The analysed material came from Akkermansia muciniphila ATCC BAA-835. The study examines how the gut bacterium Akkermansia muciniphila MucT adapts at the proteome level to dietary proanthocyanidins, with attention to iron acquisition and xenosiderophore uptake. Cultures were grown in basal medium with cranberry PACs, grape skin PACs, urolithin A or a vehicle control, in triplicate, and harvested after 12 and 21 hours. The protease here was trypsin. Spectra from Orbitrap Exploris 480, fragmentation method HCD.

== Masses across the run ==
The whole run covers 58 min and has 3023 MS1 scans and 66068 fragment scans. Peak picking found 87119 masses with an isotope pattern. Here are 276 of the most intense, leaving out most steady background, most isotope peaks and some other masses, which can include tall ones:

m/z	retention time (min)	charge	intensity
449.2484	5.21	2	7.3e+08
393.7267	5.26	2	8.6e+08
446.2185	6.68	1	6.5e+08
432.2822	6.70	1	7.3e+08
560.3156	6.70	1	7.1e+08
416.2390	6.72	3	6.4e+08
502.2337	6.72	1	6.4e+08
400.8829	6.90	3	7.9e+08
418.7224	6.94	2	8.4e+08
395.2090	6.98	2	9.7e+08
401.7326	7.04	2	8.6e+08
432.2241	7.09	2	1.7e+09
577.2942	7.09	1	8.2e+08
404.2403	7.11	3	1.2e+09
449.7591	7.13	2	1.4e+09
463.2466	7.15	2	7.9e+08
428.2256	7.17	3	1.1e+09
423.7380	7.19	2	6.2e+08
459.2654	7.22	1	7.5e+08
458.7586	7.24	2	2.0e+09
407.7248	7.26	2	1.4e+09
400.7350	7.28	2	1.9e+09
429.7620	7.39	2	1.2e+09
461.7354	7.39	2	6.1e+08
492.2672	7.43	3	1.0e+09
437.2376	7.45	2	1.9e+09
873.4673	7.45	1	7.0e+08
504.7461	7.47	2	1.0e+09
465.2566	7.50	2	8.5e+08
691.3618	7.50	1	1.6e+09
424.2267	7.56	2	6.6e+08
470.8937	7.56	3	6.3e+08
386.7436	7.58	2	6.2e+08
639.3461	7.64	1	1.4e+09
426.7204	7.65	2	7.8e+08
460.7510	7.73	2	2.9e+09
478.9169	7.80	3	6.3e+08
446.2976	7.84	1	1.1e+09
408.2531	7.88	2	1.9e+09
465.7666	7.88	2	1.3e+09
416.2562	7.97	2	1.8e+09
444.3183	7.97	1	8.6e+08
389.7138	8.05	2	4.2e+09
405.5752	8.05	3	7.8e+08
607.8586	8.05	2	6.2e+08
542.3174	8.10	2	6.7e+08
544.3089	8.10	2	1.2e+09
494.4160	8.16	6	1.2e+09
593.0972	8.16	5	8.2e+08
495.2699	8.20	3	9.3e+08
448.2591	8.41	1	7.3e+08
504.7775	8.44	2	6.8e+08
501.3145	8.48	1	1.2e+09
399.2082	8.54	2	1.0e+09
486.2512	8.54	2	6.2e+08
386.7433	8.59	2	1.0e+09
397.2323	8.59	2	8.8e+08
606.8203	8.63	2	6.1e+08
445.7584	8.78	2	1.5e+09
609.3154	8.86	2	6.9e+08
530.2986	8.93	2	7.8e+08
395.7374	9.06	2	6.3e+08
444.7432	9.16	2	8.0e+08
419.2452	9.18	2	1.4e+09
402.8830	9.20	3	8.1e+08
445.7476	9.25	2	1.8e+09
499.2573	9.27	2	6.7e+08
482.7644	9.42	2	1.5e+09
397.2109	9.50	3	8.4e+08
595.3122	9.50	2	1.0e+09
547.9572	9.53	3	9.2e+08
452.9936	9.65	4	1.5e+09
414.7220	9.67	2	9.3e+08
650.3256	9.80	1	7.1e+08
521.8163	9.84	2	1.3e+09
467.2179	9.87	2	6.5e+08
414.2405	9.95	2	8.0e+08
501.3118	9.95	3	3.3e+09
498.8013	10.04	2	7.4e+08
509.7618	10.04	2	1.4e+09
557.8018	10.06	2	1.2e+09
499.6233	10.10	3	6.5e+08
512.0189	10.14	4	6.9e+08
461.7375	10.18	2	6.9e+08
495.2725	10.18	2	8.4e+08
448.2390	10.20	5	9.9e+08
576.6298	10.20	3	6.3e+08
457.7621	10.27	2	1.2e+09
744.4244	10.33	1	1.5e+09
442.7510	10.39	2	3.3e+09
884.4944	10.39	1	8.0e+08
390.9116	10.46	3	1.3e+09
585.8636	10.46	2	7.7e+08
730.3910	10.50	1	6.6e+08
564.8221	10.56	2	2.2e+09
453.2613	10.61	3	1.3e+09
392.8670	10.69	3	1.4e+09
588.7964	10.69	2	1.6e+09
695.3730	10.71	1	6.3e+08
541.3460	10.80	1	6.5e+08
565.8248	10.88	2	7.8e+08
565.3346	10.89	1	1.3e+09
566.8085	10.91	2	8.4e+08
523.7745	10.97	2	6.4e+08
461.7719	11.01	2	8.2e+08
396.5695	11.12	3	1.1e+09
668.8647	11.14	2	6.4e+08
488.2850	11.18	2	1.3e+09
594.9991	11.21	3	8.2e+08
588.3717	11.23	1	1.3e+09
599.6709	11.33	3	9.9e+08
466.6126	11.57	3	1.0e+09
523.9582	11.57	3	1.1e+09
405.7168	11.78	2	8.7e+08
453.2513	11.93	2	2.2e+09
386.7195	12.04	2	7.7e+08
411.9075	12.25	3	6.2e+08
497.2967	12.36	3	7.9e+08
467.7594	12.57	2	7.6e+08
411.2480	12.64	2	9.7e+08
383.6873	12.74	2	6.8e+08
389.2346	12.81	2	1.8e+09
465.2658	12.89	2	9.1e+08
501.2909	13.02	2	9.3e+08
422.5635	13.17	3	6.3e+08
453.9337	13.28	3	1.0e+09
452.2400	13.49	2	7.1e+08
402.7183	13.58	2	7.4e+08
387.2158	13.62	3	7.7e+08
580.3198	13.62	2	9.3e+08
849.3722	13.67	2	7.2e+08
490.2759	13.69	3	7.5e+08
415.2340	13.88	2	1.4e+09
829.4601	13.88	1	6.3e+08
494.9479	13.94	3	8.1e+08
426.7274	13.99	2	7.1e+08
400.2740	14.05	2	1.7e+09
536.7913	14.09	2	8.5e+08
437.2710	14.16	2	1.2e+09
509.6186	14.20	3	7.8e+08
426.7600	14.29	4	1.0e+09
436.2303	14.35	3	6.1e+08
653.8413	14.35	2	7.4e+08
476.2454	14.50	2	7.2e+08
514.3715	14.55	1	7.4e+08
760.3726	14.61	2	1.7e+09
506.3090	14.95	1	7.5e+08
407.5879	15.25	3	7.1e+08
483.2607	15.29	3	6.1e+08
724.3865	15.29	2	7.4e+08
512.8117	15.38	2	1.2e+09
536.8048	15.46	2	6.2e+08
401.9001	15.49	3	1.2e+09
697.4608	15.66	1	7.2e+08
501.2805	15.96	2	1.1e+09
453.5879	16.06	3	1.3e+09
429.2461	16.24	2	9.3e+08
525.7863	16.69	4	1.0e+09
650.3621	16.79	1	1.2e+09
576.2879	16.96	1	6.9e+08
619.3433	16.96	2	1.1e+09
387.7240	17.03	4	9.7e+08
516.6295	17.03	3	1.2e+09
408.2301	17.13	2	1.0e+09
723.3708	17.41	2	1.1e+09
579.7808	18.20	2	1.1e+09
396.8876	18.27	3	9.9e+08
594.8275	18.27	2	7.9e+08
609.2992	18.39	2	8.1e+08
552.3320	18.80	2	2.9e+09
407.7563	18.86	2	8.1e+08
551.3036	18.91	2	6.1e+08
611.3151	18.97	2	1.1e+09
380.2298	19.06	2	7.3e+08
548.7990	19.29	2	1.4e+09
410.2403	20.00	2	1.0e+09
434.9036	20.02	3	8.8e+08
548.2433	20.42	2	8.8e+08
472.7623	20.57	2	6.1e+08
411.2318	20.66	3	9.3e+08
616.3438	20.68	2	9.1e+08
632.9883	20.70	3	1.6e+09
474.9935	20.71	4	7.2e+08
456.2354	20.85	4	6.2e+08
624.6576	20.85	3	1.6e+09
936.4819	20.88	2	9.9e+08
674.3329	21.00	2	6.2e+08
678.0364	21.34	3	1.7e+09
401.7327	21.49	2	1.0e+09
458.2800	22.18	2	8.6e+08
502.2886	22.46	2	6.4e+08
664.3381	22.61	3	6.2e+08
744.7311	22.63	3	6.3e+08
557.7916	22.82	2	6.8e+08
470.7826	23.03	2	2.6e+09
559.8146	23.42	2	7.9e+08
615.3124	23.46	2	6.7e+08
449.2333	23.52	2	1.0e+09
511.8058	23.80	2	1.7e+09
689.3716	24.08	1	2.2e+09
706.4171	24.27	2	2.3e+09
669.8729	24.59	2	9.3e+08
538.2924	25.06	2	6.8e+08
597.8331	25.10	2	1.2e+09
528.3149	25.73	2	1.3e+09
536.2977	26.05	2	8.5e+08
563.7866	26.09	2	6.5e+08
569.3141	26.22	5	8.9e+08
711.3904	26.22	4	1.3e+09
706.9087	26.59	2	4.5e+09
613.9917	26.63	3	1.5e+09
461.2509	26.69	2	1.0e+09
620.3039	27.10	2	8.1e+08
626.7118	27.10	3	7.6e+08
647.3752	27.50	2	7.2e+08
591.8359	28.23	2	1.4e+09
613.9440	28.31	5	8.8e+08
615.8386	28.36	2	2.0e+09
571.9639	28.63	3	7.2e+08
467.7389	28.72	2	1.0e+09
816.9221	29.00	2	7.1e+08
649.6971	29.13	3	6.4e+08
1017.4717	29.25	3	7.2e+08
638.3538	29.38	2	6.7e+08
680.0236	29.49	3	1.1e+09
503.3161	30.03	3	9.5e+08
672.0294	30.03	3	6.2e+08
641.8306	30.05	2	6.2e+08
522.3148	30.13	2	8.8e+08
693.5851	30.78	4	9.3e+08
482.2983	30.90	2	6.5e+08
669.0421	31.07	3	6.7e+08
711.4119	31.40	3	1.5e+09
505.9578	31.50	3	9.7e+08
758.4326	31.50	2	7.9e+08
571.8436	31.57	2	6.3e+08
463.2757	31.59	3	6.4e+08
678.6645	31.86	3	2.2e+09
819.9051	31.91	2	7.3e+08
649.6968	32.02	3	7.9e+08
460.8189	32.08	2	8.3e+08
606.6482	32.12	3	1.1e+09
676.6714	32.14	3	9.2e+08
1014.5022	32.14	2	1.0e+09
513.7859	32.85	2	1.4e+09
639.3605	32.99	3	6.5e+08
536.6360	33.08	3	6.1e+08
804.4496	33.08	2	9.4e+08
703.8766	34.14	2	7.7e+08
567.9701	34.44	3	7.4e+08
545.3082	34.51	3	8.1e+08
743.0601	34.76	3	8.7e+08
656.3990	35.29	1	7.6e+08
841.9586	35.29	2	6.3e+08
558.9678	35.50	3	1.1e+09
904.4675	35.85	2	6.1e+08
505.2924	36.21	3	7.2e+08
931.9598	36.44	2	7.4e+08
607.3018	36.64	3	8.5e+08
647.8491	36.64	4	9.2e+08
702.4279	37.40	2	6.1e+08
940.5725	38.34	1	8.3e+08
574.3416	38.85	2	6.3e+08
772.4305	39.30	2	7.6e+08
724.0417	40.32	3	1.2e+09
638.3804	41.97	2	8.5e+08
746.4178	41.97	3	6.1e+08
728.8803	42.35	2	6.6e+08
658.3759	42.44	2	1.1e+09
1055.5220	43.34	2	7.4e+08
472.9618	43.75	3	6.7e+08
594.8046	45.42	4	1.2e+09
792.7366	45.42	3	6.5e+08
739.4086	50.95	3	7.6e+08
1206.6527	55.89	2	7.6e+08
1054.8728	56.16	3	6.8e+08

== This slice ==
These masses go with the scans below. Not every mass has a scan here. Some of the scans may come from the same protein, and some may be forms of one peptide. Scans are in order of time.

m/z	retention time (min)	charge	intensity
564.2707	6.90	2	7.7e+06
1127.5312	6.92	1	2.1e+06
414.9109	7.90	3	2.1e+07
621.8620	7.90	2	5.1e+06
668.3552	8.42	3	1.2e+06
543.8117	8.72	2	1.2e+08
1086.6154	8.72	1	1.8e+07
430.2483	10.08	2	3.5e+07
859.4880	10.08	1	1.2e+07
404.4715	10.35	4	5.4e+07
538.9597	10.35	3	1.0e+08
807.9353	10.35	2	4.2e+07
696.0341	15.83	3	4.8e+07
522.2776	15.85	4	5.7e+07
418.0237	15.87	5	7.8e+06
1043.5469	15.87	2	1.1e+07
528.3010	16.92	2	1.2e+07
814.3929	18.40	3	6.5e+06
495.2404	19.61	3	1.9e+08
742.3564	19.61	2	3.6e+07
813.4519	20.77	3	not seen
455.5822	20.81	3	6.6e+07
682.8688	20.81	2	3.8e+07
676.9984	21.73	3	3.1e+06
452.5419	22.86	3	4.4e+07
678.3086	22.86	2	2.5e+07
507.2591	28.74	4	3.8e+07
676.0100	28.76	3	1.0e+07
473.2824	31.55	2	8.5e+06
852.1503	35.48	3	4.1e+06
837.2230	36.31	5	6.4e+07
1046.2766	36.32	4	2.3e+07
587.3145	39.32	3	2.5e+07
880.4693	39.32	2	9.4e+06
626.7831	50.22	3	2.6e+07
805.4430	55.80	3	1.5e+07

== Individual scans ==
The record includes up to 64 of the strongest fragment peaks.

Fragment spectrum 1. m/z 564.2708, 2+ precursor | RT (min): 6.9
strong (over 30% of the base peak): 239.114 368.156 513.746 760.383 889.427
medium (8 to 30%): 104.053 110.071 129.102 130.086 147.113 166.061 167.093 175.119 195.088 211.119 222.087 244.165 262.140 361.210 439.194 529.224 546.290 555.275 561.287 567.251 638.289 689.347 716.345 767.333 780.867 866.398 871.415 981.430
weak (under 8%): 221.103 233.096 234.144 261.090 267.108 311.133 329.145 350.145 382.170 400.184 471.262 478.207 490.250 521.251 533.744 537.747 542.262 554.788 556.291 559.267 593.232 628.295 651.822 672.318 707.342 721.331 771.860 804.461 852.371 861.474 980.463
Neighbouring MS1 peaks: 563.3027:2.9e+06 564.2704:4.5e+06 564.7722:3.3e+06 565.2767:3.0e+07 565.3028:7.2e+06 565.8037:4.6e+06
Peaks accounted for: 147.113: y1; 262.140: y2; 361.210: y3; 490.250: y4; 561.287: y5; 689.347: y6; 760.383: y7; 889.427: y8; 513.746: y9(2+); 239.114: b2; 368.156: b3; 439.194: b4; 567.251: b5; 638.289: b6; 767.333: b7; 866.398: b8; 981.430: b9; 129.102: y1-18; 130.086: y1-17; 672.318: y6-17; 871.415: y8-18; 221.103: b2-18; 350.145: b3-18; 311.133: b6-17(2+); 211.119: a2; 267.108: int. HE; 329.145: int. EAQ; 400.184: int. EAQA; 110.071: Imm-H
Candidate sequences:
1. THEAQAEVDK (confidence 0.99)

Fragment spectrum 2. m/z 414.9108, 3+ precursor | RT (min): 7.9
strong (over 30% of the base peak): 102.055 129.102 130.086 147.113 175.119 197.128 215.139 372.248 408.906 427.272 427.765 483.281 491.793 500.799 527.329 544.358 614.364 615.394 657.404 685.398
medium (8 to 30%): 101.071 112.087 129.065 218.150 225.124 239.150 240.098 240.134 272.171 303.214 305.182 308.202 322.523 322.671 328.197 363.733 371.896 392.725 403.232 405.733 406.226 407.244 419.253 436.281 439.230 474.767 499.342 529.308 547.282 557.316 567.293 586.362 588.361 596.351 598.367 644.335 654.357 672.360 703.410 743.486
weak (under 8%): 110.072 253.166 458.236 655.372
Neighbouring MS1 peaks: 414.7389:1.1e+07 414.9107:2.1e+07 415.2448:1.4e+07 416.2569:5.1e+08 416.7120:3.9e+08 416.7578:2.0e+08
Peaks accounted for: 175.119: y1; 303.214: y2; 544.358: y4; 615.394: y5; 308.202: y5(2+); 743.486: y6; 372.248: y6(2+); 436.281: y7(2+); 500.799: y8(2+); 371.896: y9(3+); 527.329: y4-17; 598.367: y5-17; 363.733: y6-17(2+); 427.765: y7-17(2+); 491.793: y8-18(2+); 225.124: b2-18; 102.055: a1; 215.139: a2; 408.906: prec-18(3+); 328.197: int. QKA; 101.071: Imm-Q; 112.087: Imm-R-17
Candidate sequences:
1. ELEQKAQIKR (confidence 0.99)

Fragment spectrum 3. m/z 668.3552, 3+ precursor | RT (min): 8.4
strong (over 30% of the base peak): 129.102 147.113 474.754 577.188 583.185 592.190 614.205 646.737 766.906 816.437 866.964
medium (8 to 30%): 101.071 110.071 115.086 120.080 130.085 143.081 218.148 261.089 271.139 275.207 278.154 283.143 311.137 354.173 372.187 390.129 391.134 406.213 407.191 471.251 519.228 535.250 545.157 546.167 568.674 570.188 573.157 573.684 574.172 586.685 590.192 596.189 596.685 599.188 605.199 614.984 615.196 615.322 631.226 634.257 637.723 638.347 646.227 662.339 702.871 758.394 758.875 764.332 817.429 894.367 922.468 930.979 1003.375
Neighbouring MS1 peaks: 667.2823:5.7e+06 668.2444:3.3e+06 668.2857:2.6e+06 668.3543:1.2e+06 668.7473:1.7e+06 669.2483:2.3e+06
Peaks accounted for: 147.113: y1; 275.207: y2; 638.347: y11(2+); 702.871: y12(2+); 766.906: y13(2+); 816.437: y14(2+); 866.964: y15(2+); 930.979: y16(2+); 143.081: b2; 271.139: b3; 372.187: b4; 471.251: b5; 129.102: y1-18; 130.085: y1-17; 758.394: y13-17(2+); 922.468: y16-17(2+); 354.173: b4-18; 115.086: a2; 662.339: prec-18(3+); 101.071: Imm-Q
Candidate sequences:
1. AAQTVQETNNTRAETIKK (confidence 0.90)

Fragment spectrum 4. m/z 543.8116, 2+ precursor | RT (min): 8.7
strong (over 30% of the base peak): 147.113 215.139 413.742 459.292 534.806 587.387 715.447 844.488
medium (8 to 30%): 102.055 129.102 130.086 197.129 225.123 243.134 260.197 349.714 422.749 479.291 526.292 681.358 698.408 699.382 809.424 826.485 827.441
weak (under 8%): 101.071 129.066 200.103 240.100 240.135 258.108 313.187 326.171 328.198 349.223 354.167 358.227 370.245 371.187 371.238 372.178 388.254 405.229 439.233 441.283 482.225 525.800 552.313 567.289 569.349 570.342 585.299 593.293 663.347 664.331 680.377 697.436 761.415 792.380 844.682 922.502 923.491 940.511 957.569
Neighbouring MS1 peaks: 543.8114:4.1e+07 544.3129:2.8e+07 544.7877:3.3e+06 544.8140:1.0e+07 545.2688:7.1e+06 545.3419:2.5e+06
Relative to scan 2, the neutral mass is about 156.10 Da lighter. Shifted by that mass, divided by the ion's charge: that scan's y2 to 147.113 (y1 here), y4 to 388.254 (y3 here), y5 to 459.292 (y4 here), y6 to 587.387 (y5 here), y7(2+) to 358.227 (y6(2+) here).
Peaks accounted for: 147.113: y1; 260.197: y2; 388.254: y3; 459.292: y4; 587.387: y5; 715.447: y6; 358.227: y6(2+); 844.488: y7; 422.749: y7(2+); 957.569: y8; 479.291: y8(2+); 243.134: b2; 372.178: b3; 940.511: b8; 129.102: y1-18; 130.086: y1-17; 370.245: y3-18; 441.283: y4-18; 349.714: y6-17(2+); 826.485: y7-18; 413.742: y7-18(2+); 225.123: b2-18; 354.167: b3-18; 482.225: b4-18; 681.358: b6-18; 809.424: b7-18; 922.502: b8-18; 923.491: b8-17; 102.055: a1; 215.139: a2; 534.806: prec-18(2+); 200.103: int. AQ; 240.100: int. EQ-18; 258.108: int. EQ; 313.187: int. AQI; 328.198: int. QKA; 101.071: Imm-Q
Candidate sequences:
1. ELEQKAQIK (confidence 0.99)

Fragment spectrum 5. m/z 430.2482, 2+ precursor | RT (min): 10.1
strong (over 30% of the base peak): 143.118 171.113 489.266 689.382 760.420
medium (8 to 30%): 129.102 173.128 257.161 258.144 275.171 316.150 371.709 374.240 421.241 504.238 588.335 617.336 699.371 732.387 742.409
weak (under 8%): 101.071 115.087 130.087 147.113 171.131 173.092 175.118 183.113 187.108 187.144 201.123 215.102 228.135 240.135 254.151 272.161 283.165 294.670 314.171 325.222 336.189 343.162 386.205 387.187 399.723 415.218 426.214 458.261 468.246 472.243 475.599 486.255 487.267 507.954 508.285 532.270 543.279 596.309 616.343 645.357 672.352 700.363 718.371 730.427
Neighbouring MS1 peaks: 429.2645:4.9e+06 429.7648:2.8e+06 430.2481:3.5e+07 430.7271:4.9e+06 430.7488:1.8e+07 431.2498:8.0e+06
Peaks accounted for: 147.113: y1; 275.171: y2; 374.240: y3; 489.266: y4; 588.335: y5; 294.670: y5(2+); 689.382: y6; 760.420: y7; 171.113: b2; 272.161: b3; 486.255: b5; 129.102: y1-18; 130.087: y1-17; 257.161: y2-18; 258.144: y2-17; 472.243: y4-17; 672.352: y6-17; 336.189: y6-18(2+); 742.409: y7-18; 371.709: y7-18(2+); 254.151: b3-18; 468.246: b5-18; 143.118: a2; 458.261: a5; 421.241: prec-18(2+); 173.092: int. AT; 173.128: int. TV-28; 183.113: int. TV-18; 187.108: int. VD-28; 201.123: int. TV; 215.102: int. VD; 228.135: int. VQ; 314.171: int. VDV; 316.150: int. TVD; 343.162: int. DVQ; 387.187: int. ATVD; 415.218: int. TVDV; 101.071: Imm-Q
Candidate sequences:
1. VATVDVQK (confidence 0.99)

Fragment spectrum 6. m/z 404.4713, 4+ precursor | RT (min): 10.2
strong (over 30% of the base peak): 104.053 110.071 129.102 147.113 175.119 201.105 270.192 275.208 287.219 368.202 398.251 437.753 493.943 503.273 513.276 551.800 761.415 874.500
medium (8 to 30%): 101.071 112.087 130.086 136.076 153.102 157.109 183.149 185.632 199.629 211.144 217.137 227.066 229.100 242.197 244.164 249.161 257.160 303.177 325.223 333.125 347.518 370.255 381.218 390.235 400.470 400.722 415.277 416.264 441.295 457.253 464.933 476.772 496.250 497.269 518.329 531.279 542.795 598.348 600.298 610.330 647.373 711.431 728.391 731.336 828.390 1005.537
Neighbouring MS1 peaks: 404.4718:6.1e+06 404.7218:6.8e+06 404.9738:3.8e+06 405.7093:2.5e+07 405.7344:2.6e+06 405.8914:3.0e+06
Peaks accounted for: 147.113: y1; 275.208: y2; 390.235: y3; 518.329: y4; 647.373: y5; 761.415: y6; 874.500: y7; 437.753: y7(2+); 1005.537: y8; 503.273: y8(2+); 551.800: y9(2+); 368.202: y9(3+); 270.192: b2; 398.251: b3; 199.629: b3(2+); 513.276: b4; 610.330: b5; 129.102: y1-18; 130.086: y1-17; 542.795: y9-18(2+); 496.250: b4-17; 242.197: a2; 370.255: a3; 201.105: int. PM-28; 229.100: int. PM; 101.071: Imm-Q; 104.053: Imm-M; 112.087: Imm-R-17
Candidate sequences:
1. RLQDPMLNEKDKK (confidence 0.99)

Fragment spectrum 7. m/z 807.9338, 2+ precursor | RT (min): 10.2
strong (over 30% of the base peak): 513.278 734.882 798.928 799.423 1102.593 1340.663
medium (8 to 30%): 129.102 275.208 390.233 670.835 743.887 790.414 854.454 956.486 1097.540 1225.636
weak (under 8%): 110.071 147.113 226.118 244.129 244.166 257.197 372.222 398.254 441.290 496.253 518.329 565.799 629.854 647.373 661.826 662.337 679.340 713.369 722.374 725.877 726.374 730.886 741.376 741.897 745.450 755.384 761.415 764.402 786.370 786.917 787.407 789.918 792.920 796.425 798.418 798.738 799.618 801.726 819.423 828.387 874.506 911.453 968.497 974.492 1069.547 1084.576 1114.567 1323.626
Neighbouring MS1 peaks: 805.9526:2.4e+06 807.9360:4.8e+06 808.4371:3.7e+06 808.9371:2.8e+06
Same neutral mass as scan 6, in a different charge state and at about the same time. Shared peaks include that scan's b4, y1, y2, y3, y4, y5, y6 and y7.
Peaks accounted for: 147.113: y1; 275.208: y2; 390.233: y3; 518.329: y4; 647.373: y5; 761.415: y6; 874.506: y7; 1102.593: y9; 398.254: b3; 513.278: b4; 741.376: b6; 854.454: b7; 968.497: b8; 1097.540: b9; 1225.636: b10; 1340.663: b11; 670.835: b11(2+); 734.882: b12(2+); 129.102: y1-18; 257.197: y2-18; 372.222: y3-18; 1084.576: y9-18; 496.253: b4-17; 1323.626: b11-17; 661.826: b11-18(2+); 725.877: b12-18(2+); 726.374: b12-17(2+); 1069.547: a9; 798.928: prec-18(2+); 799.423: prec-17(2+); 244.129: int. KD; 713.369: int. PMLNEK
Candidate sequences:
1. RLQDPMLNEKDKK (confidence 0.99)

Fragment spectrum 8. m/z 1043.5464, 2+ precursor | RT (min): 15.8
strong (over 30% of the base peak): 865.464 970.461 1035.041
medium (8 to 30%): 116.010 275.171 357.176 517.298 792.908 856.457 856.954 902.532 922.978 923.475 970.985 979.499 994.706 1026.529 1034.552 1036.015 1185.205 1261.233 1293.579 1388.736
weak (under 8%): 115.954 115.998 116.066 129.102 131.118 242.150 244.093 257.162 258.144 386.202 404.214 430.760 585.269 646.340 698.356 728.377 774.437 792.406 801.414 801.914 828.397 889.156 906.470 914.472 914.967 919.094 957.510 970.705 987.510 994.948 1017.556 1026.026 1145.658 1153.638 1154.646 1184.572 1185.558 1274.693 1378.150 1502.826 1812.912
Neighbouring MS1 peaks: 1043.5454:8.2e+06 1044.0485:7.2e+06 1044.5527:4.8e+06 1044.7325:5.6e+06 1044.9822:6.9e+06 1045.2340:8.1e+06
Peaks accounted for: 275.171: y2; 404.214: y3; 517.298: y4; 646.340: y5; 774.437: y6; 902.532: y7; 1017.556: y8; 1145.658: y9; 1274.693: y10; 1388.736: y11; 865.464: y14(2+); 922.978: y15(2+); 242.150: b2; 357.176: b3; 585.269: b5; 698.356: b6; 1184.572: b10; 906.470: b15(2+); 129.102: y1-18; 257.162: y2-18; 258.144: y2-17; 386.202: y3-18; 856.457: y14-18(2+); 856.954: y14-17(2+); 914.472: y15-17(2+); 1034.552: prec-18(2+); 1035.041: prec-17(2+); 244.093: int. QD; 914.967: y15-17(2+) isotope; 923.475: y15(2+) isotope
Candidate sequences:
1. LQDPMLNEKDKKELEQK (confidence 0.99)

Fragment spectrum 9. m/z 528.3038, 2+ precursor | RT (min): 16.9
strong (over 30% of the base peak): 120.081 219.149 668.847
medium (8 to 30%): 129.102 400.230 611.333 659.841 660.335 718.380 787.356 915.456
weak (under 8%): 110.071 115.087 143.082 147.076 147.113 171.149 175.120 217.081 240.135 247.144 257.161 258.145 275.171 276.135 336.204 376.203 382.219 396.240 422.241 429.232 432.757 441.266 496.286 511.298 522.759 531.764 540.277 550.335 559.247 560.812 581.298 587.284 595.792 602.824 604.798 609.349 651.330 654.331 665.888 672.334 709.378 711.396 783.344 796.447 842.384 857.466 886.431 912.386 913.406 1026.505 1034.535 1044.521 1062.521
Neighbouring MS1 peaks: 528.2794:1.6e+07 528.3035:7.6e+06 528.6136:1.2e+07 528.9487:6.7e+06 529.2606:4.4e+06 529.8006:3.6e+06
Peaks accounted for: 147.076: y2; 857.466: y8; 429.232: y8(2+); 336.204: b3; 796.447: b7; 171.149: a2; 110.071: Imm-H; 120.081: Imm-F
Candidate sequences:
1. VVHKAFNLGA (confidence 0.90)

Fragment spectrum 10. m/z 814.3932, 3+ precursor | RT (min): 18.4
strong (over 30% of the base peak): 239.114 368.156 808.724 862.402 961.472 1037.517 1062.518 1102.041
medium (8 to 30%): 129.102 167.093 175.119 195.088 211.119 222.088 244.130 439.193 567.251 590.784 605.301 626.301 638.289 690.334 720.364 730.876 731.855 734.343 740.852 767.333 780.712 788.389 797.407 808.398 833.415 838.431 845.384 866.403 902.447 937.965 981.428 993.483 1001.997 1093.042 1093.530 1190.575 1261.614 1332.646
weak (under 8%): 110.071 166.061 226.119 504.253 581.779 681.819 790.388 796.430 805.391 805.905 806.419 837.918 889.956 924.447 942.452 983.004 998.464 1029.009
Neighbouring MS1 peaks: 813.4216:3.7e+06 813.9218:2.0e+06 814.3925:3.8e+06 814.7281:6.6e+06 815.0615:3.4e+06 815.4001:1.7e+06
Compared with scan 1, this peptide measures about 1313.63 Da heavier. The peaks in common include that scan's b2, b3, b4, b5, b6, b7, b8 and b9.
Peaks accounted for: 175.119: y1; 504.253: y4; 605.301: y5; 734.343: y6; 862.402: y7; 961.472: y8; 1062.518: y9; 1190.575: y10; 1261.614: y11; 1332.646: y12; 730.876: y13(2+); 788.389: y14(2+); 837.918: y15(2+); 902.447: y16(2+); 937.965: y17(2+); 1001.997: y18(2+); 1037.517: y19(2+); 1102.041: y20(2+); 780.712: y21(3+); 239.114: b2; 368.156: b3; 439.193: b4; 567.251: b5; 638.289: b6; 767.333: b7; 866.403: b8; 981.428: b9; 590.784: b11(2+); 626.301: b12(2+); 690.334: b13(2+); 740.852: b14(2+); 790.388: b15(2+); 993.483: y18-17(2+); 1029.009: y19-17(2+); 1093.530: y20-17(2+); 581.779: b11-18(2+); 681.819: b13-17(2+); 731.855: b14-18(2+); 211.119: a2; 808.398: prec-18(3+); 808.724: prec-17(3+); 244.130: int. DK; 110.071: Imm-H
Candidate sequences:
1. THEAQAEVDKAAQTVQETNNTR (confidence 0.99)

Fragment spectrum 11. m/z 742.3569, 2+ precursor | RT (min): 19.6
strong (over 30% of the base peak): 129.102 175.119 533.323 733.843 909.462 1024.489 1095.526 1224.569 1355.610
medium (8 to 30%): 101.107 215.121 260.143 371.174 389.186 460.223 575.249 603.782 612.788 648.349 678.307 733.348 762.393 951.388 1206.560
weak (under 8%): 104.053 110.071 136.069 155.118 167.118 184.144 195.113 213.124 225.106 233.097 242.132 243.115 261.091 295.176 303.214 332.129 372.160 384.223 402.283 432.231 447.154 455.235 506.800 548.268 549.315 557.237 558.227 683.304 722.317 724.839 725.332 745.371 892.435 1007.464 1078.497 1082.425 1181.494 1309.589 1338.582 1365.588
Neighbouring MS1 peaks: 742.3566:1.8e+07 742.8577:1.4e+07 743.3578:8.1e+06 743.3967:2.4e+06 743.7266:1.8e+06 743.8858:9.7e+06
Peaks accounted for: 175.119: y1; 303.214: y2; 402.283: y3; 533.323: y4; 648.349: y5; 762.393: y6; 909.462: y7; 455.235: y7(2+); 1024.489: y8; 1095.526: y9; 548.268: y9(2+); 1224.569: y10; 612.788: y10(2+); 1355.610: y11; 678.307: y11(2+); 260.143: b2; 389.186: b3; 460.223: b4; 575.249: b5; 722.317: b6; 951.388: b8; 1082.425: b9; 1181.494: b10; 1309.589: b11; 745.371: y6-17; 892.435: y7-17; 1007.464: y8-17; 1078.497: y9-17; 1206.560: y10-18; 603.782: y10-18(2+); 1338.582: y11-17; 242.132: b2-18; 243.115: b2-17; 371.174: b3-18; 372.160: b3-17; 557.237: b5-18; 558.227: b5-17; 101.107: a1; 733.348: prec-18(2+); 733.843: prec-17(2+); 233.097: int. ME-28; 261.091: int. ME; 332.129: int. MEA; 447.154: int. MEAD; 104.053: Imm-M
Candidate sequences:
1. KMEADFNDMVKR (confidence 0.99)

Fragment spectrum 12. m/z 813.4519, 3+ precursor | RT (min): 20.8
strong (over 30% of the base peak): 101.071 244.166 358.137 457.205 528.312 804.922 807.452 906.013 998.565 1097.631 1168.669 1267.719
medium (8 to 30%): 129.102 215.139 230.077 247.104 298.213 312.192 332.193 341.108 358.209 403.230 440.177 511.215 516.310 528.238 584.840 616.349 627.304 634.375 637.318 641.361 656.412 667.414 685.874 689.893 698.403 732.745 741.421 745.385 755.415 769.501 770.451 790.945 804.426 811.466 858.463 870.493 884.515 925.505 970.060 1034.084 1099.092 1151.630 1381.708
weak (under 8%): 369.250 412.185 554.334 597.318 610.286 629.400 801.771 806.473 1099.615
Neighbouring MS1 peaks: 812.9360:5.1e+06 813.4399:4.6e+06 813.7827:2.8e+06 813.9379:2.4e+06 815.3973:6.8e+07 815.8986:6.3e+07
Against scan 2, this peptide measures about 1195.62 Da heavier. Moved by the same mass, divided by the ion's charge: scan 2's y5(2+) to 906.013 (y15(2+) here), y6(2+) to 970.060 (y16(2+) here), y7(2+) to 1034.084 (y17(2+) here).
Peaks accounted for: 745.385: y6; 858.463: y7; 685.874: y11(2+); 806.473: y13(2+); 870.493: y14(2+); 906.013: y15(2+); 970.060: y16(2+); 1034.084: y17(2+); 732.745: y18(3+); 790.945: b13(2+); 215.139: a2; 807.452: prec-18(3+); 101.071: Imm-Q
Candidate sequences:
1. ELEQKAQIKRQEVIALEQER (confidence 0.90)
Probably co-isolated: DNQVAVNDLKAVNPK, 2+, precursor 812.94. Ions: 230.077: b2; 244.166: y2; 358.137: b3; 358.209: y3; 457.205: b4; 528.312: y5; 656.412: y6; 998.565: y9; 1097.631: y10; 1168.669: y11; 1381.708: b13

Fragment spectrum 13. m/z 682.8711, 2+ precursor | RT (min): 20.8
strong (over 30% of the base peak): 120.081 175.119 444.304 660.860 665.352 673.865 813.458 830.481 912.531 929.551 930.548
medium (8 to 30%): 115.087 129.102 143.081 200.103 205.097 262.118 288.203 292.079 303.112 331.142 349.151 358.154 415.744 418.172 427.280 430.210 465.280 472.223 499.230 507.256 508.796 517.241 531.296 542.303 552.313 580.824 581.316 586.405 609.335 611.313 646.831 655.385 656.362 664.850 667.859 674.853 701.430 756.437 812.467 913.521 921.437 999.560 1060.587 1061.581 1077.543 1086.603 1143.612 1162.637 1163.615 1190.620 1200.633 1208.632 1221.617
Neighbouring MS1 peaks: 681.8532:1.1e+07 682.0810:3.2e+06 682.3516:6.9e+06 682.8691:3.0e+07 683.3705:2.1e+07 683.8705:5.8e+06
Peaks accounted for: 175.119: y1; 288.203: y2; 444.304: y3; 830.481: y7; 415.744: y7(2+); 929.551: y8; 465.280: y8(2+); 508.796: y9(2+); 552.313: y10(2+); 580.824: y11(2+); 609.335: y12(2+); 205.097: b2; 262.118: b3; 349.151: b4; 921.437: b10; 1077.543: b11; 1190.620: b12; 427.280: y3-17; 542.303: y4-17; 655.385: y5-17; 756.437: y6-17; 812.467: y7-18; 813.458: y7-17; 912.531: y8-17; 999.560: y9-17; 1086.603: y10-17; 1143.612: y11-17; 1200.633: y12-17; 331.142: b4-18; 418.172: b5-18; 517.241: b6-18; 673.865: prec-18(2+); 120.081: Imm-F
Candidate sequences:
1. FGGSSVGTIDRIR (confidence 0.99)
Probably co-isolated: AAGCMVEDGKILR, 2+, precursor 681.85. Ions: 143.081: b2; 200.103: b3; 303.112: b4; 586.405: y5; 701.430: y6; 1060.587: y9

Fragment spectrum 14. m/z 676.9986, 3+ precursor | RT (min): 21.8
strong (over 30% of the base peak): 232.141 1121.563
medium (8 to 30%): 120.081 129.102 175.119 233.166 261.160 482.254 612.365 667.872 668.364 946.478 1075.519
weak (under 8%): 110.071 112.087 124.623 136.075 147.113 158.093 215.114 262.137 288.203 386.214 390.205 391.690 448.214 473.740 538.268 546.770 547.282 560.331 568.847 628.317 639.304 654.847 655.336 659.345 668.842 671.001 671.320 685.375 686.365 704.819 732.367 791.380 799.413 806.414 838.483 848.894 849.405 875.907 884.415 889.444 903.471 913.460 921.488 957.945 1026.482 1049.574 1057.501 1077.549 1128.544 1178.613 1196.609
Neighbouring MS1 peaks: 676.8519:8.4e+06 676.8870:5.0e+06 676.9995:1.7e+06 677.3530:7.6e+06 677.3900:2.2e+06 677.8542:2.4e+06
Peaks accounted for: 147.113: y1; 262.137: y2; 1026.482: y9; 628.317: y11(2+); 791.380: y13(2+); 848.894: y14(2+); 884.415: y15(2+); 957.945: y16(2+); 261.160: b2; 129.102: y1-18; 233.166: a2; 110.071: Imm-H; 120.081: Imm-F; 136.075: Imm-Y
Candidate sequences:
1. LFADYYKTHEAQAEVDK isolated at M+1 (confidence 0.95)

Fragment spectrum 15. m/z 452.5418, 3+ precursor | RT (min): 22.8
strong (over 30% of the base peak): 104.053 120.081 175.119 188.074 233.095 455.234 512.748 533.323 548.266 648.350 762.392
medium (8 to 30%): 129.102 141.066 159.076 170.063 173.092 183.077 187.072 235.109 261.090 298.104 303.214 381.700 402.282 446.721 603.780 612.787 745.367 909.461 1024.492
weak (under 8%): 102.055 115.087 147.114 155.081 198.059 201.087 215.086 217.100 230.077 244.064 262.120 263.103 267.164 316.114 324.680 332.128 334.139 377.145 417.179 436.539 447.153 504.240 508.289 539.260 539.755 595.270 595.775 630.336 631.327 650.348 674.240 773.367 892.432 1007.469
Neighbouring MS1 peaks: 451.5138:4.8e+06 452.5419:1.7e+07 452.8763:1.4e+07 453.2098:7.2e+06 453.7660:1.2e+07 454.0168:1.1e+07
Against scan 11, the neutral mass is about 128.10 Da lighter. Recurring here: that scan's y4, y5, y6, y7, y7(2+), y8, y9(2+) and y10(2+). Moved by the same mass: that scan's b3 to 261.090 (b2 here), b4 to 332.128 (b3 here), b5 to 447.153 (b4 here).
Peaks accounted for: 175.119: y1; 303.214: y2; 402.282: y3; 533.323: y4; 267.164: y4(2+); 648.350: y5; 324.680: y5(2+); 762.392: y6; 381.700: y6(2+); 909.461: y7; 455.234: y7(2+); 1024.492: y8; 512.748: y8(2+); 548.266: y9(2+); 612.787: y10(2+); 261.090: b2; 332.128: b3; 447.153: b4; 630.336: y5-18; 631.327: y5-17; 745.367: y6-17; 892.432: y7-17; 446.721: y7-17(2+); 1007.469: y8-17; 539.260: y9-18(2+); 539.755: y9-17(2+); 603.780: y10-18(2+); 233.095: a2; 159.076: int. AD-28; 173.092: int. EA-28; 183.077: int. EA-18; 187.072: int. AD; 201.087: int. EA; 230.077: int. ND; 235.109: int. DF-28; 262.120: int. FN; 263.103: int. DF; 298.104: int. EAD-18; 316.114: int. EAD; 334.139: int. ADF; 377.145: int. DFN; 102.055: Imm-E; 104.053: Imm-M; 120.081: Imm-F
Candidate sequences:
1. MEADFNDMVKR (confidence 0.99)

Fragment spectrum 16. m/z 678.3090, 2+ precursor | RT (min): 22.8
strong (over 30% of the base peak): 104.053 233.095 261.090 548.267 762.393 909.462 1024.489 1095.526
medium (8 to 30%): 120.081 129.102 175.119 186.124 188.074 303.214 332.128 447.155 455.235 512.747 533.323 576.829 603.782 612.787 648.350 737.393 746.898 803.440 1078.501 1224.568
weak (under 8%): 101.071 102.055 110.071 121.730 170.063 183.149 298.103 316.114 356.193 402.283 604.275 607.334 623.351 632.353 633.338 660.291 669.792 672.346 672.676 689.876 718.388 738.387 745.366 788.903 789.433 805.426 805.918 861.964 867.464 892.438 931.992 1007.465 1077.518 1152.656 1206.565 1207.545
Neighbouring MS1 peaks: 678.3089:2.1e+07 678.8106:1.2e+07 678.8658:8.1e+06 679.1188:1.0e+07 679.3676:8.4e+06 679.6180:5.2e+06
The same neutral mass as scan 15, in a different charge state and at about the same time. Recurring here: scan 15's y5, y6, y7, y7(2+), y8, y8(2+), y9(2+) and y10(2+).
Peaks accounted for: 175.119: y1; 303.214: y2; 402.283: y3; 533.323: y4; 648.350: y5; 762.393: y6; 909.462: y7; 455.235: y7(2+); 1024.489: y8; 512.747: y8(2+); 1095.526: y9; 548.267: y9(2+); 1224.568: y10; 612.787: y10(2+); 261.090: b2; 332.128: b3; 447.155: b4; 745.366: y6-17; 892.438: y7-17; 1007.465: y8-17; 1077.518: y9-18; 1078.501: y9-17; 1206.565: y10-18; 1207.545: y10-17; 603.782: y10-18(2+); 604.275: y10-17(2+); 233.095: a2; 669.792: prec-17(2+); 298.103: int. EAD-18; 316.114: int. EAD; 102.055: Imm-E; 104.053: Imm-M; 120.081: Imm-F
Candidate sequences:
1. MEADFNDMVKR (confidence 0.99)

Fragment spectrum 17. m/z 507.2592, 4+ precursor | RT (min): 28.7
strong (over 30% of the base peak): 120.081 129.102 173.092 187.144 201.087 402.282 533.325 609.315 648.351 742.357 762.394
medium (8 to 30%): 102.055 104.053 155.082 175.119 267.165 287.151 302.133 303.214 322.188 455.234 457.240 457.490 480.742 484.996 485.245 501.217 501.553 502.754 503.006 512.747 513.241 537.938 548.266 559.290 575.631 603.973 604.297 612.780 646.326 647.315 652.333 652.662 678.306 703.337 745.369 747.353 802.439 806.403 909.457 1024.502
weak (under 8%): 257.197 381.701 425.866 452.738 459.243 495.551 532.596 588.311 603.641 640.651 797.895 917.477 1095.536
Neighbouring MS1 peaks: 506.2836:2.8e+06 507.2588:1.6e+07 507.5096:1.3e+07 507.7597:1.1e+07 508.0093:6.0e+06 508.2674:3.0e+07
Relative to scan 11, the neutral mass is about 542.31 Da heavier. Recurring here: that scan's y5, y6, y7, y7(2+), y9, y9(2+), y10(2+) and y11(2+).
Peaks accounted for: 175.119: y1; 303.214: y2; 402.282: y3; 533.325: y4; 267.165: y4(2+); 648.351: y5; 762.394: y6; 381.701: y6(2+); 909.457: y7; 455.234: y7(2+); 512.747: y8(2+); 1095.536: y9; 548.266: y9(2+); 612.780: y10(2+); 678.306: y11(2+); 742.357: y12(2+); 806.403: y13(2+); 537.938: y13(3+); 575.631: y14(3+); 609.315: y15(3+); 652.333: y16(3+); 201.087: b2; 302.133: b3; 747.353: b13(2+); 745.369: y6-17; 797.895: y13-17(2+); 457.240: b8-18(2+); 173.092: a2; 502.754: prec-18(4+); 503.006: prec-17(4+); 257.197: int. KK; 102.055: Imm-E; 104.053: Imm-M; 120.081: Imm-F; 652.662: y16(3+) isotope
Candidate sequences:
1. AETIKKMEADFNDMVKR (confidence 0.99)

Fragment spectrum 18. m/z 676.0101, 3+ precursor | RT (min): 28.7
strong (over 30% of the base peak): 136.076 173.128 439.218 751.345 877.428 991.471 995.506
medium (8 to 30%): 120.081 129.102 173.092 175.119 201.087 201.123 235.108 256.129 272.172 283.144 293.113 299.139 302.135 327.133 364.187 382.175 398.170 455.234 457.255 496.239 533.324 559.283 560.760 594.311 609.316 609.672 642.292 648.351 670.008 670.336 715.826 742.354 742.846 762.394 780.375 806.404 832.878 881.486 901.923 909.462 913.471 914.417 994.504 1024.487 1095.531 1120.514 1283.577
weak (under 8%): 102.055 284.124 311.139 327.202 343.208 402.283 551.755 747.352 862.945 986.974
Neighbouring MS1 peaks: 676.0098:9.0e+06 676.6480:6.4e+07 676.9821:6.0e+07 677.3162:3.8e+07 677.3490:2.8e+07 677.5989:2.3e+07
The same neutral mass as scan 17, in a different charge state and at about the same time. Shared peaks include that scan's y5, y6, y7, y7(2+), y9, y12(2+), y13(2+) and y15(3+).
Peaks accounted for: 175.119: y1; 402.283: y3; 533.324: y4; 648.351: y5; 762.394: y6; 909.462: y7; 455.234: y7(2+); 1024.487: y8; 1095.531: y9; 742.354: y12(2+); 806.404: y13(2+); 862.945: y14(2+); 913.471: y15(2+); 609.316: y15(3+); 201.087: b2; 302.135: b3; 559.283: b10(2+); 747.352: b13(2+); 284.124: b3-18; 327.202: b6-18(2+); 173.092: a2; 670.008: prec-18(3+); 670.336: prec-17(3+); 102.055: Imm-E; 120.081: Imm-F
Candidate sequences:
1. AETIKKMEADFNDMVKR (confidence 0.99)
Probably co-isolated: SLYYAFYENPGEHNAPR, 3+, precursor 676.65. Ions: 201.123: b2; 272.172: y2; 343.208: y3; 364.187: b3; 457.255: y4; 594.311: y5; 780.375: y7; 877.428: y8; 991.471: y9; 1120.514: y10; 1283.577: y11

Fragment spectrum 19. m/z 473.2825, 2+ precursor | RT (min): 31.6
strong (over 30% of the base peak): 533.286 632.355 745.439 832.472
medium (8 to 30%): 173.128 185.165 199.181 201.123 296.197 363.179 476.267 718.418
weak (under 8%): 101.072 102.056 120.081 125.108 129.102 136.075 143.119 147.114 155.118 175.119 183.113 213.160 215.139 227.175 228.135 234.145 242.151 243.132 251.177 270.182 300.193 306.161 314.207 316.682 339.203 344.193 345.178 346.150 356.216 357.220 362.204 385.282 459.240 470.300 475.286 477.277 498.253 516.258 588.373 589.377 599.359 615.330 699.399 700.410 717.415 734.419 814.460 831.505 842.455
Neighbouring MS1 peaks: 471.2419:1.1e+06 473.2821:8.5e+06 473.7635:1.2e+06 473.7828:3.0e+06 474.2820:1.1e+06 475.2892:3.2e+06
Peaks accounted for: 175.119: y1; 306.161: y2; 363.179: y3; 476.267: y4; 533.286: y5; 632.355: y6; 316.682: y6(2+); 745.439: y7; 832.472: y8; 201.123: b2; 314.207: b3; 470.300: b5; 459.240: y4-17; 516.258: y5-17; 615.330: y6-17; 814.460: y8-18; 183.113: b2-18; 296.197: b3-18; 173.128: a2; 185.165: int. LV-28; 213.160: int. LV; 228.135: int. GIG; 270.182: int. LVG; 300.193: int. SLV
Candidate sequences:
1. LSLVGIGMR (confidence 0.99)

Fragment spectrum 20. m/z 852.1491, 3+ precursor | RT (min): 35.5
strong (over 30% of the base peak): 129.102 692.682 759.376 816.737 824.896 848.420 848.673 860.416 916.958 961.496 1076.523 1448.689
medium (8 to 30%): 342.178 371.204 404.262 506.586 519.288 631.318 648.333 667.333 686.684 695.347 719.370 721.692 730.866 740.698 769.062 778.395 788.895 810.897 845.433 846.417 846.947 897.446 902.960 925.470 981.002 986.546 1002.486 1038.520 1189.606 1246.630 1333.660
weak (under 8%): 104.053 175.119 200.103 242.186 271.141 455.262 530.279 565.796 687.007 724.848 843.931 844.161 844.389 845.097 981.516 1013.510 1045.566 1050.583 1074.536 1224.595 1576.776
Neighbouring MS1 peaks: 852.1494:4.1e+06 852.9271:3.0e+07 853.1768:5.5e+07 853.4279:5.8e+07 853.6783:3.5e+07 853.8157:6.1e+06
Peaks accounted for: 986.546: y20(2+); 1050.583: y21(2+); 200.103: b2; 271.141: b3; 342.178: b4; 455.262: b5; 129.102: y1-18; 104.053: Imm-M
Candidate sequences:
1. AQAALKPVMAALGSTVKVETEAGLAK (confidence 0.60)

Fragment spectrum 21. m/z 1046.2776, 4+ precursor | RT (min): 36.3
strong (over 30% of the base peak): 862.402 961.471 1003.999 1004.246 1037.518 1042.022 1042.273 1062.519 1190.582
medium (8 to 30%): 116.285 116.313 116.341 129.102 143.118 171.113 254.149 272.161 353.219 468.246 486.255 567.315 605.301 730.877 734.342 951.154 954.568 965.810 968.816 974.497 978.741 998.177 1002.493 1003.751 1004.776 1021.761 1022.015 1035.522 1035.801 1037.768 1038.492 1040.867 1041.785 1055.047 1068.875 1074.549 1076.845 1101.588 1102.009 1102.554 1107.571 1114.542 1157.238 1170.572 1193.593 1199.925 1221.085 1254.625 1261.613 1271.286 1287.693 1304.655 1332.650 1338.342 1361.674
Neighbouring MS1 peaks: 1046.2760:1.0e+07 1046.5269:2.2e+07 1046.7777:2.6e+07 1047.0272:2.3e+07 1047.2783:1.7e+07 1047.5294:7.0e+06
Relative to scan 10, this peptide measures about 1740.92 Da heavier. Recurring here: that scan's y7, y8, y9, y10, y11, y12, y13(2+) and y19(2+).
Peaks accounted for: 605.301: y5; 734.342: y6; 862.402: y7; 961.471: y8; 1062.519: y9; 1190.582: y10; 1261.613: y11; 1332.650: y12; 730.877: y13(2+); 1037.518: y19(2+); 1170.572: y21(2+); 1221.085: y22(2+); 965.810: y25(3+); 1076.845: y28(3+); 1114.542: y29(3+); 1157.238: y30(3+); 1199.925: y31(3+); 1271.286: y33(3+); 1003.751: y35(4+); 171.113: b2; 272.161: b3; 486.255: b5; 954.568: b9; 1287.693: b12; 1055.047: b18(2+); 1254.625: b22(2+); 1361.674: b24(2+); 974.497: b26(3+); 998.177: b27(3+); 1040.867: b28(3+); 1074.549: b29(3+); 1107.571: b30(3+); 254.149: b3-18; 353.219: b4-18; 468.246: b5-18; 567.315: b6-18; 143.118: a2; 1041.785: prec-18(4+); 1042.022: prec-17(4+); 1003.999: y35(4+) isotope; 1004.246: y35(4+) 2nd isotope; 1042.273: prec-17(4+) isotope
Candidate sequences:
1. VATVDVQKLFADYYKTHEAQAEVDKAAQTVQETNNTR (confidence 0.99)

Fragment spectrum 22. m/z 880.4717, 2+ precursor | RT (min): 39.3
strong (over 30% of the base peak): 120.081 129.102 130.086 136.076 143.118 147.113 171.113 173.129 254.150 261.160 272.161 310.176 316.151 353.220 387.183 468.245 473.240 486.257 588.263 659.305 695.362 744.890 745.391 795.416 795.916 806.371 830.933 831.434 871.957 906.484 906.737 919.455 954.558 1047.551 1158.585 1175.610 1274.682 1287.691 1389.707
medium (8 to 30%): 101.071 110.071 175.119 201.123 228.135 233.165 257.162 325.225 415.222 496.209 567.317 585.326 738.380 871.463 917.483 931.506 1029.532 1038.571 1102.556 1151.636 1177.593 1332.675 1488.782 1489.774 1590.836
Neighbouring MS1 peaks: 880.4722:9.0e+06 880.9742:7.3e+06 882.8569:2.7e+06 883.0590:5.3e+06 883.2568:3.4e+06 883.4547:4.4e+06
Relative to scan 5, the neutral mass is about 900.45 Da heavier. The peaks in common include scan 5's b2, b3, b5 and y1. Shifted by that mass, divided by the ion's charge: that scan's y2 to 1175.610 (y9 here), y3 to 1274.682 (y10 here), y4 to 1389.707 (y11 here), y5 to 1488.782 (y12 here), y5(2+) to 744.890 (y12(2+) here).
Peaks accounted for: 147.113: y1; 310.176: y2; 473.240: y3; 588.263: y4; 659.305: y5; 806.371: y6; 919.455: y7; 1047.551: y8; 1175.610: y9; 1274.682: y10; 1389.707: y11; 695.362: y11(2+); 1488.782: y12; 744.890: y12(2+); 795.416: y13(2+); 830.933: y14(2+); 171.113: b2; 272.161: b3; 486.257: b5; 585.326: b6; 954.558: b9; 1287.691: b12; 129.102: y1-18; 130.086: y1-17; 1029.532: y8-18; 1158.585: y9-17; 254.150: b3-18; 353.220: b4-18; 468.245: b5-18; 567.317: b6-18; 143.118: a2; 871.463: prec-18(2+); 871.957: prec-17(2+); 173.129: int. TV-28; 201.123: int. TV; 228.135: int. VQ; 233.165: int. LF-28; 257.162: int. QK; 261.160: int. LF; 316.151: int. TVD; 415.222: int. TVDV; 101.071: Imm-Q; 120.081: Imm-F; 136.076: Imm-Y; 745.391: y12(2+) isotope; 795.916: y13(2+) isotope; 831.434: y14(2+) isotope; 1489.774: y12 isotope
Candidate sequences:
1. VATVDVQKLFADYYK (confidence 0.99)

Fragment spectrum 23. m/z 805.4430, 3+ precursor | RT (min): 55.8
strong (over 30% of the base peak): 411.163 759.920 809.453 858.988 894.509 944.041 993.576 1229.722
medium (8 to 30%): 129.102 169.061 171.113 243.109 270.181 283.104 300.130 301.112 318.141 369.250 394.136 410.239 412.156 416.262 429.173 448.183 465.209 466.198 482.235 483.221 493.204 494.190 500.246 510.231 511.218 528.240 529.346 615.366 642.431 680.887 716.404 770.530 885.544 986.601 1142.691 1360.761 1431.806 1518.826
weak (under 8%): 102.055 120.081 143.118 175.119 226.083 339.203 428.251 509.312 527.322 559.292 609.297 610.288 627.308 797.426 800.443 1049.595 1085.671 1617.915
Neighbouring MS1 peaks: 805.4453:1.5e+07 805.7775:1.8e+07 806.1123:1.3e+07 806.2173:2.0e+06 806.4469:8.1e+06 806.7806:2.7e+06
Peaks accounted for: 175.119: y1; 416.262: y4; 529.346: y5; 642.431: y6; 770.530: y7; 885.544: y8; 986.601: y9; 1085.671: y10; 1142.691: y11; 1229.722: y12; 615.366: y12(2+); 1360.761: y13; 680.887: y13(2+); 1431.806: y14; 716.404: y14(2+); 1518.826: y15; 759.920: y15(2+); 1617.915: y16; 809.453: y16(2+); 858.988: y17(2+); 894.509: y18(2+); 944.041: y19(2+); 993.576: y20(2+); 301.112: b3; 429.173: b4; 528.240: b5; 627.308: b6; 800.443: y16-18(2+); 169.061: b2-18; 283.104: b3-18; 411.163: b4-18; 510.231: b5-18; 511.218: b5-17; 609.297: b6-18; 610.288: b6-17; 102.055: a1; 500.246: a5; 143.118: int. VA-28; 171.113: int. VA; 243.109: int. NQ; 270.181: int. VVA; 300.130: int. GNQ; 369.250: int. VVAV
Candidate sequences:
1. EGNQVVAVVSAMSGVTDKLIGLAR (confidence 0.99)

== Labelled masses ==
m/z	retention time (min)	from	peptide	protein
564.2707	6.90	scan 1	THEAQAEVDK	Outer membrane chaperone Skp (OmpH) (B2UND1)
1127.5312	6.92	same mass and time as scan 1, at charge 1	THEAQAEVDK	Outer membrane chaperone Skp (OmpH) (B2UND1)
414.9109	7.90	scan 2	ELEQKAQIKR	Outer membrane chaperone Skp (OmpH) (B2UND1)
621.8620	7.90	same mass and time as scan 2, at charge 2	ELEQKAQIKR	Outer membrane chaperone Skp (OmpH) (B2UND1)
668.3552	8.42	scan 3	AAQTVQETNNTRAETIKK	Outer membrane chaperone Skp (OmpH) (B2UND1)
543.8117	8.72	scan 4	ELEQKAQIK	Outer membrane chaperone Skp (OmpH) (B2UND1)
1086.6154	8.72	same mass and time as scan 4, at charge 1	ELEQKAQIK	Outer membrane chaperone Skp (OmpH) (B2UND1)
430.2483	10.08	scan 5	VATVDVQK	Outer membrane chaperone Skp (OmpH) (B2UND1)
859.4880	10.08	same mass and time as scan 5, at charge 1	VATVDVQK	Outer membrane chaperone Skp (OmpH) (B2UND1)
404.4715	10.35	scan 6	RLQDPMLNEKDKK	Outer membrane chaperone Skp (OmpH) (B2UND1)
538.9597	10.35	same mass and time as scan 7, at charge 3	RLQDPMLNEKDKK	Outer membrane chaperone Skp (OmpH) (B2UND1)
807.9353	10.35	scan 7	RLQDPMLNEKDKK	Outer membrane chaperone Skp (OmpH) (B2UND1)
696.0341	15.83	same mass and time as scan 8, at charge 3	LQDPMLNEKDKKELEQK	Outer membrane chaperone Skp (OmpH) (B2UND1)
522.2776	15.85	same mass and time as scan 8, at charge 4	LQDPMLNEKDKKELEQK	Outer membrane chaperone Skp (OmpH) (B2UND1)
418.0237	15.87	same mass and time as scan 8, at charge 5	LQDPMLNEKDKKELEQK	Outer membrane chaperone Skp (OmpH) (B2UND1)
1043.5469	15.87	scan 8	LQDPMLNEKDKKELEQK	Outer membrane chaperone Skp (OmpH) (B2UND1)
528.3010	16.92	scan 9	VVHKAFNLGA	Aspartokinase (B2UNR2)
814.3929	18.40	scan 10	THEAQAEVDKAAQTVQETNNTR	Outer membrane chaperone Skp (OmpH) (B2UND1)
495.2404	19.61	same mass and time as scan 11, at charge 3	KMEADFNDMVKR	Outer membrane chaperone Skp (OmpH) (B2UND1)
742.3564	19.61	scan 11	KMEADFNDMVKR	Outer membrane chaperone Skp (OmpH) (B2UND1)
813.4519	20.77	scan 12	ELEQKAQIKRQEVIALEQER	Outer membrane chaperone Skp (OmpH) (B2UND1)
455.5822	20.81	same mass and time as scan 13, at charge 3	FGGSSVGTIDRIR	Aspartokinase (B2UNR2)
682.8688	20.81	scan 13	FGGSSVGTIDRIR	Aspartokinase (B2UNR2)
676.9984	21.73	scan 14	LFADYYKTHEAQAEVDK isolated at M+1	Outer membrane chaperone Skp (OmpH) (B2UND1)
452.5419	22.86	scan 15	MEADFNDMVKR	Outer membrane chaperone Skp (OmpH) (B2UND1)
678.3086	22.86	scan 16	MEADFNDMVKR	Outer membrane chaperone Skp (OmpH) (B2UND1)
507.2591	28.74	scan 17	AETIKKMEADFNDMVKR	Outer membrane chaperone Skp (OmpH) (B2UND1)
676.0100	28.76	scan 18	AETIKKMEADFNDMVKR	Outer membrane chaperone Skp (OmpH) (B2UND1)
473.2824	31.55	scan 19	LSLVGIGMR	Aspartokinase (B2UNR2)
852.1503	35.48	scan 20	AQAALKPVMAALGSTVKVETEAGLAK (uncertain)	Aspartokinase (B2UNR2), if the peptide is right
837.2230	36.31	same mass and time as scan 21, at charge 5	VATVDVQKLFADYYKTHEAQAEVDKAAQTVQETNNTR	Outer membrane chaperone Skp (OmpH) (B2UND1)
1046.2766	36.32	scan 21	VATVDVQKLFADYYKTHEAQAEVDKAAQTVQETNNTR	Outer membrane chaperone Skp (OmpH) (B2UND1)
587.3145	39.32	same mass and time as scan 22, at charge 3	VATVDVQKLFADYYK	Outer membrane chaperone Skp (OmpH) (B2UND1)
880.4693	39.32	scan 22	VATVDVQKLFADYYK	Outer membrane chaperone Skp (OmpH) (B2UND1)
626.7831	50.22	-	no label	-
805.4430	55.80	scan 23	EGNQVVAVVSAMSGVTDKLIGLAR	Aspartokinase (B2UNR2)

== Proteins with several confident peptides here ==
- Scans 1, 2, 3, 4, 5, 6, 7, 8, 10, 11, 12, 14, 15, 16, 17, 18, 21 and 22: 15 peptides of Outer membrane chaperone Skp (OmpH) (Amuc_0405, B2UND1). These scans cover residues 26-111 of its 211 residues.
- Scans 9, 13, 19 and 23: 4 peptides of Aspartokinase (Amuc_1965, B2UNR2). These scans cover residues 8-20, 32-55, 343-351 and 396-405 of its 405 residues. Scan 20 may belong here too.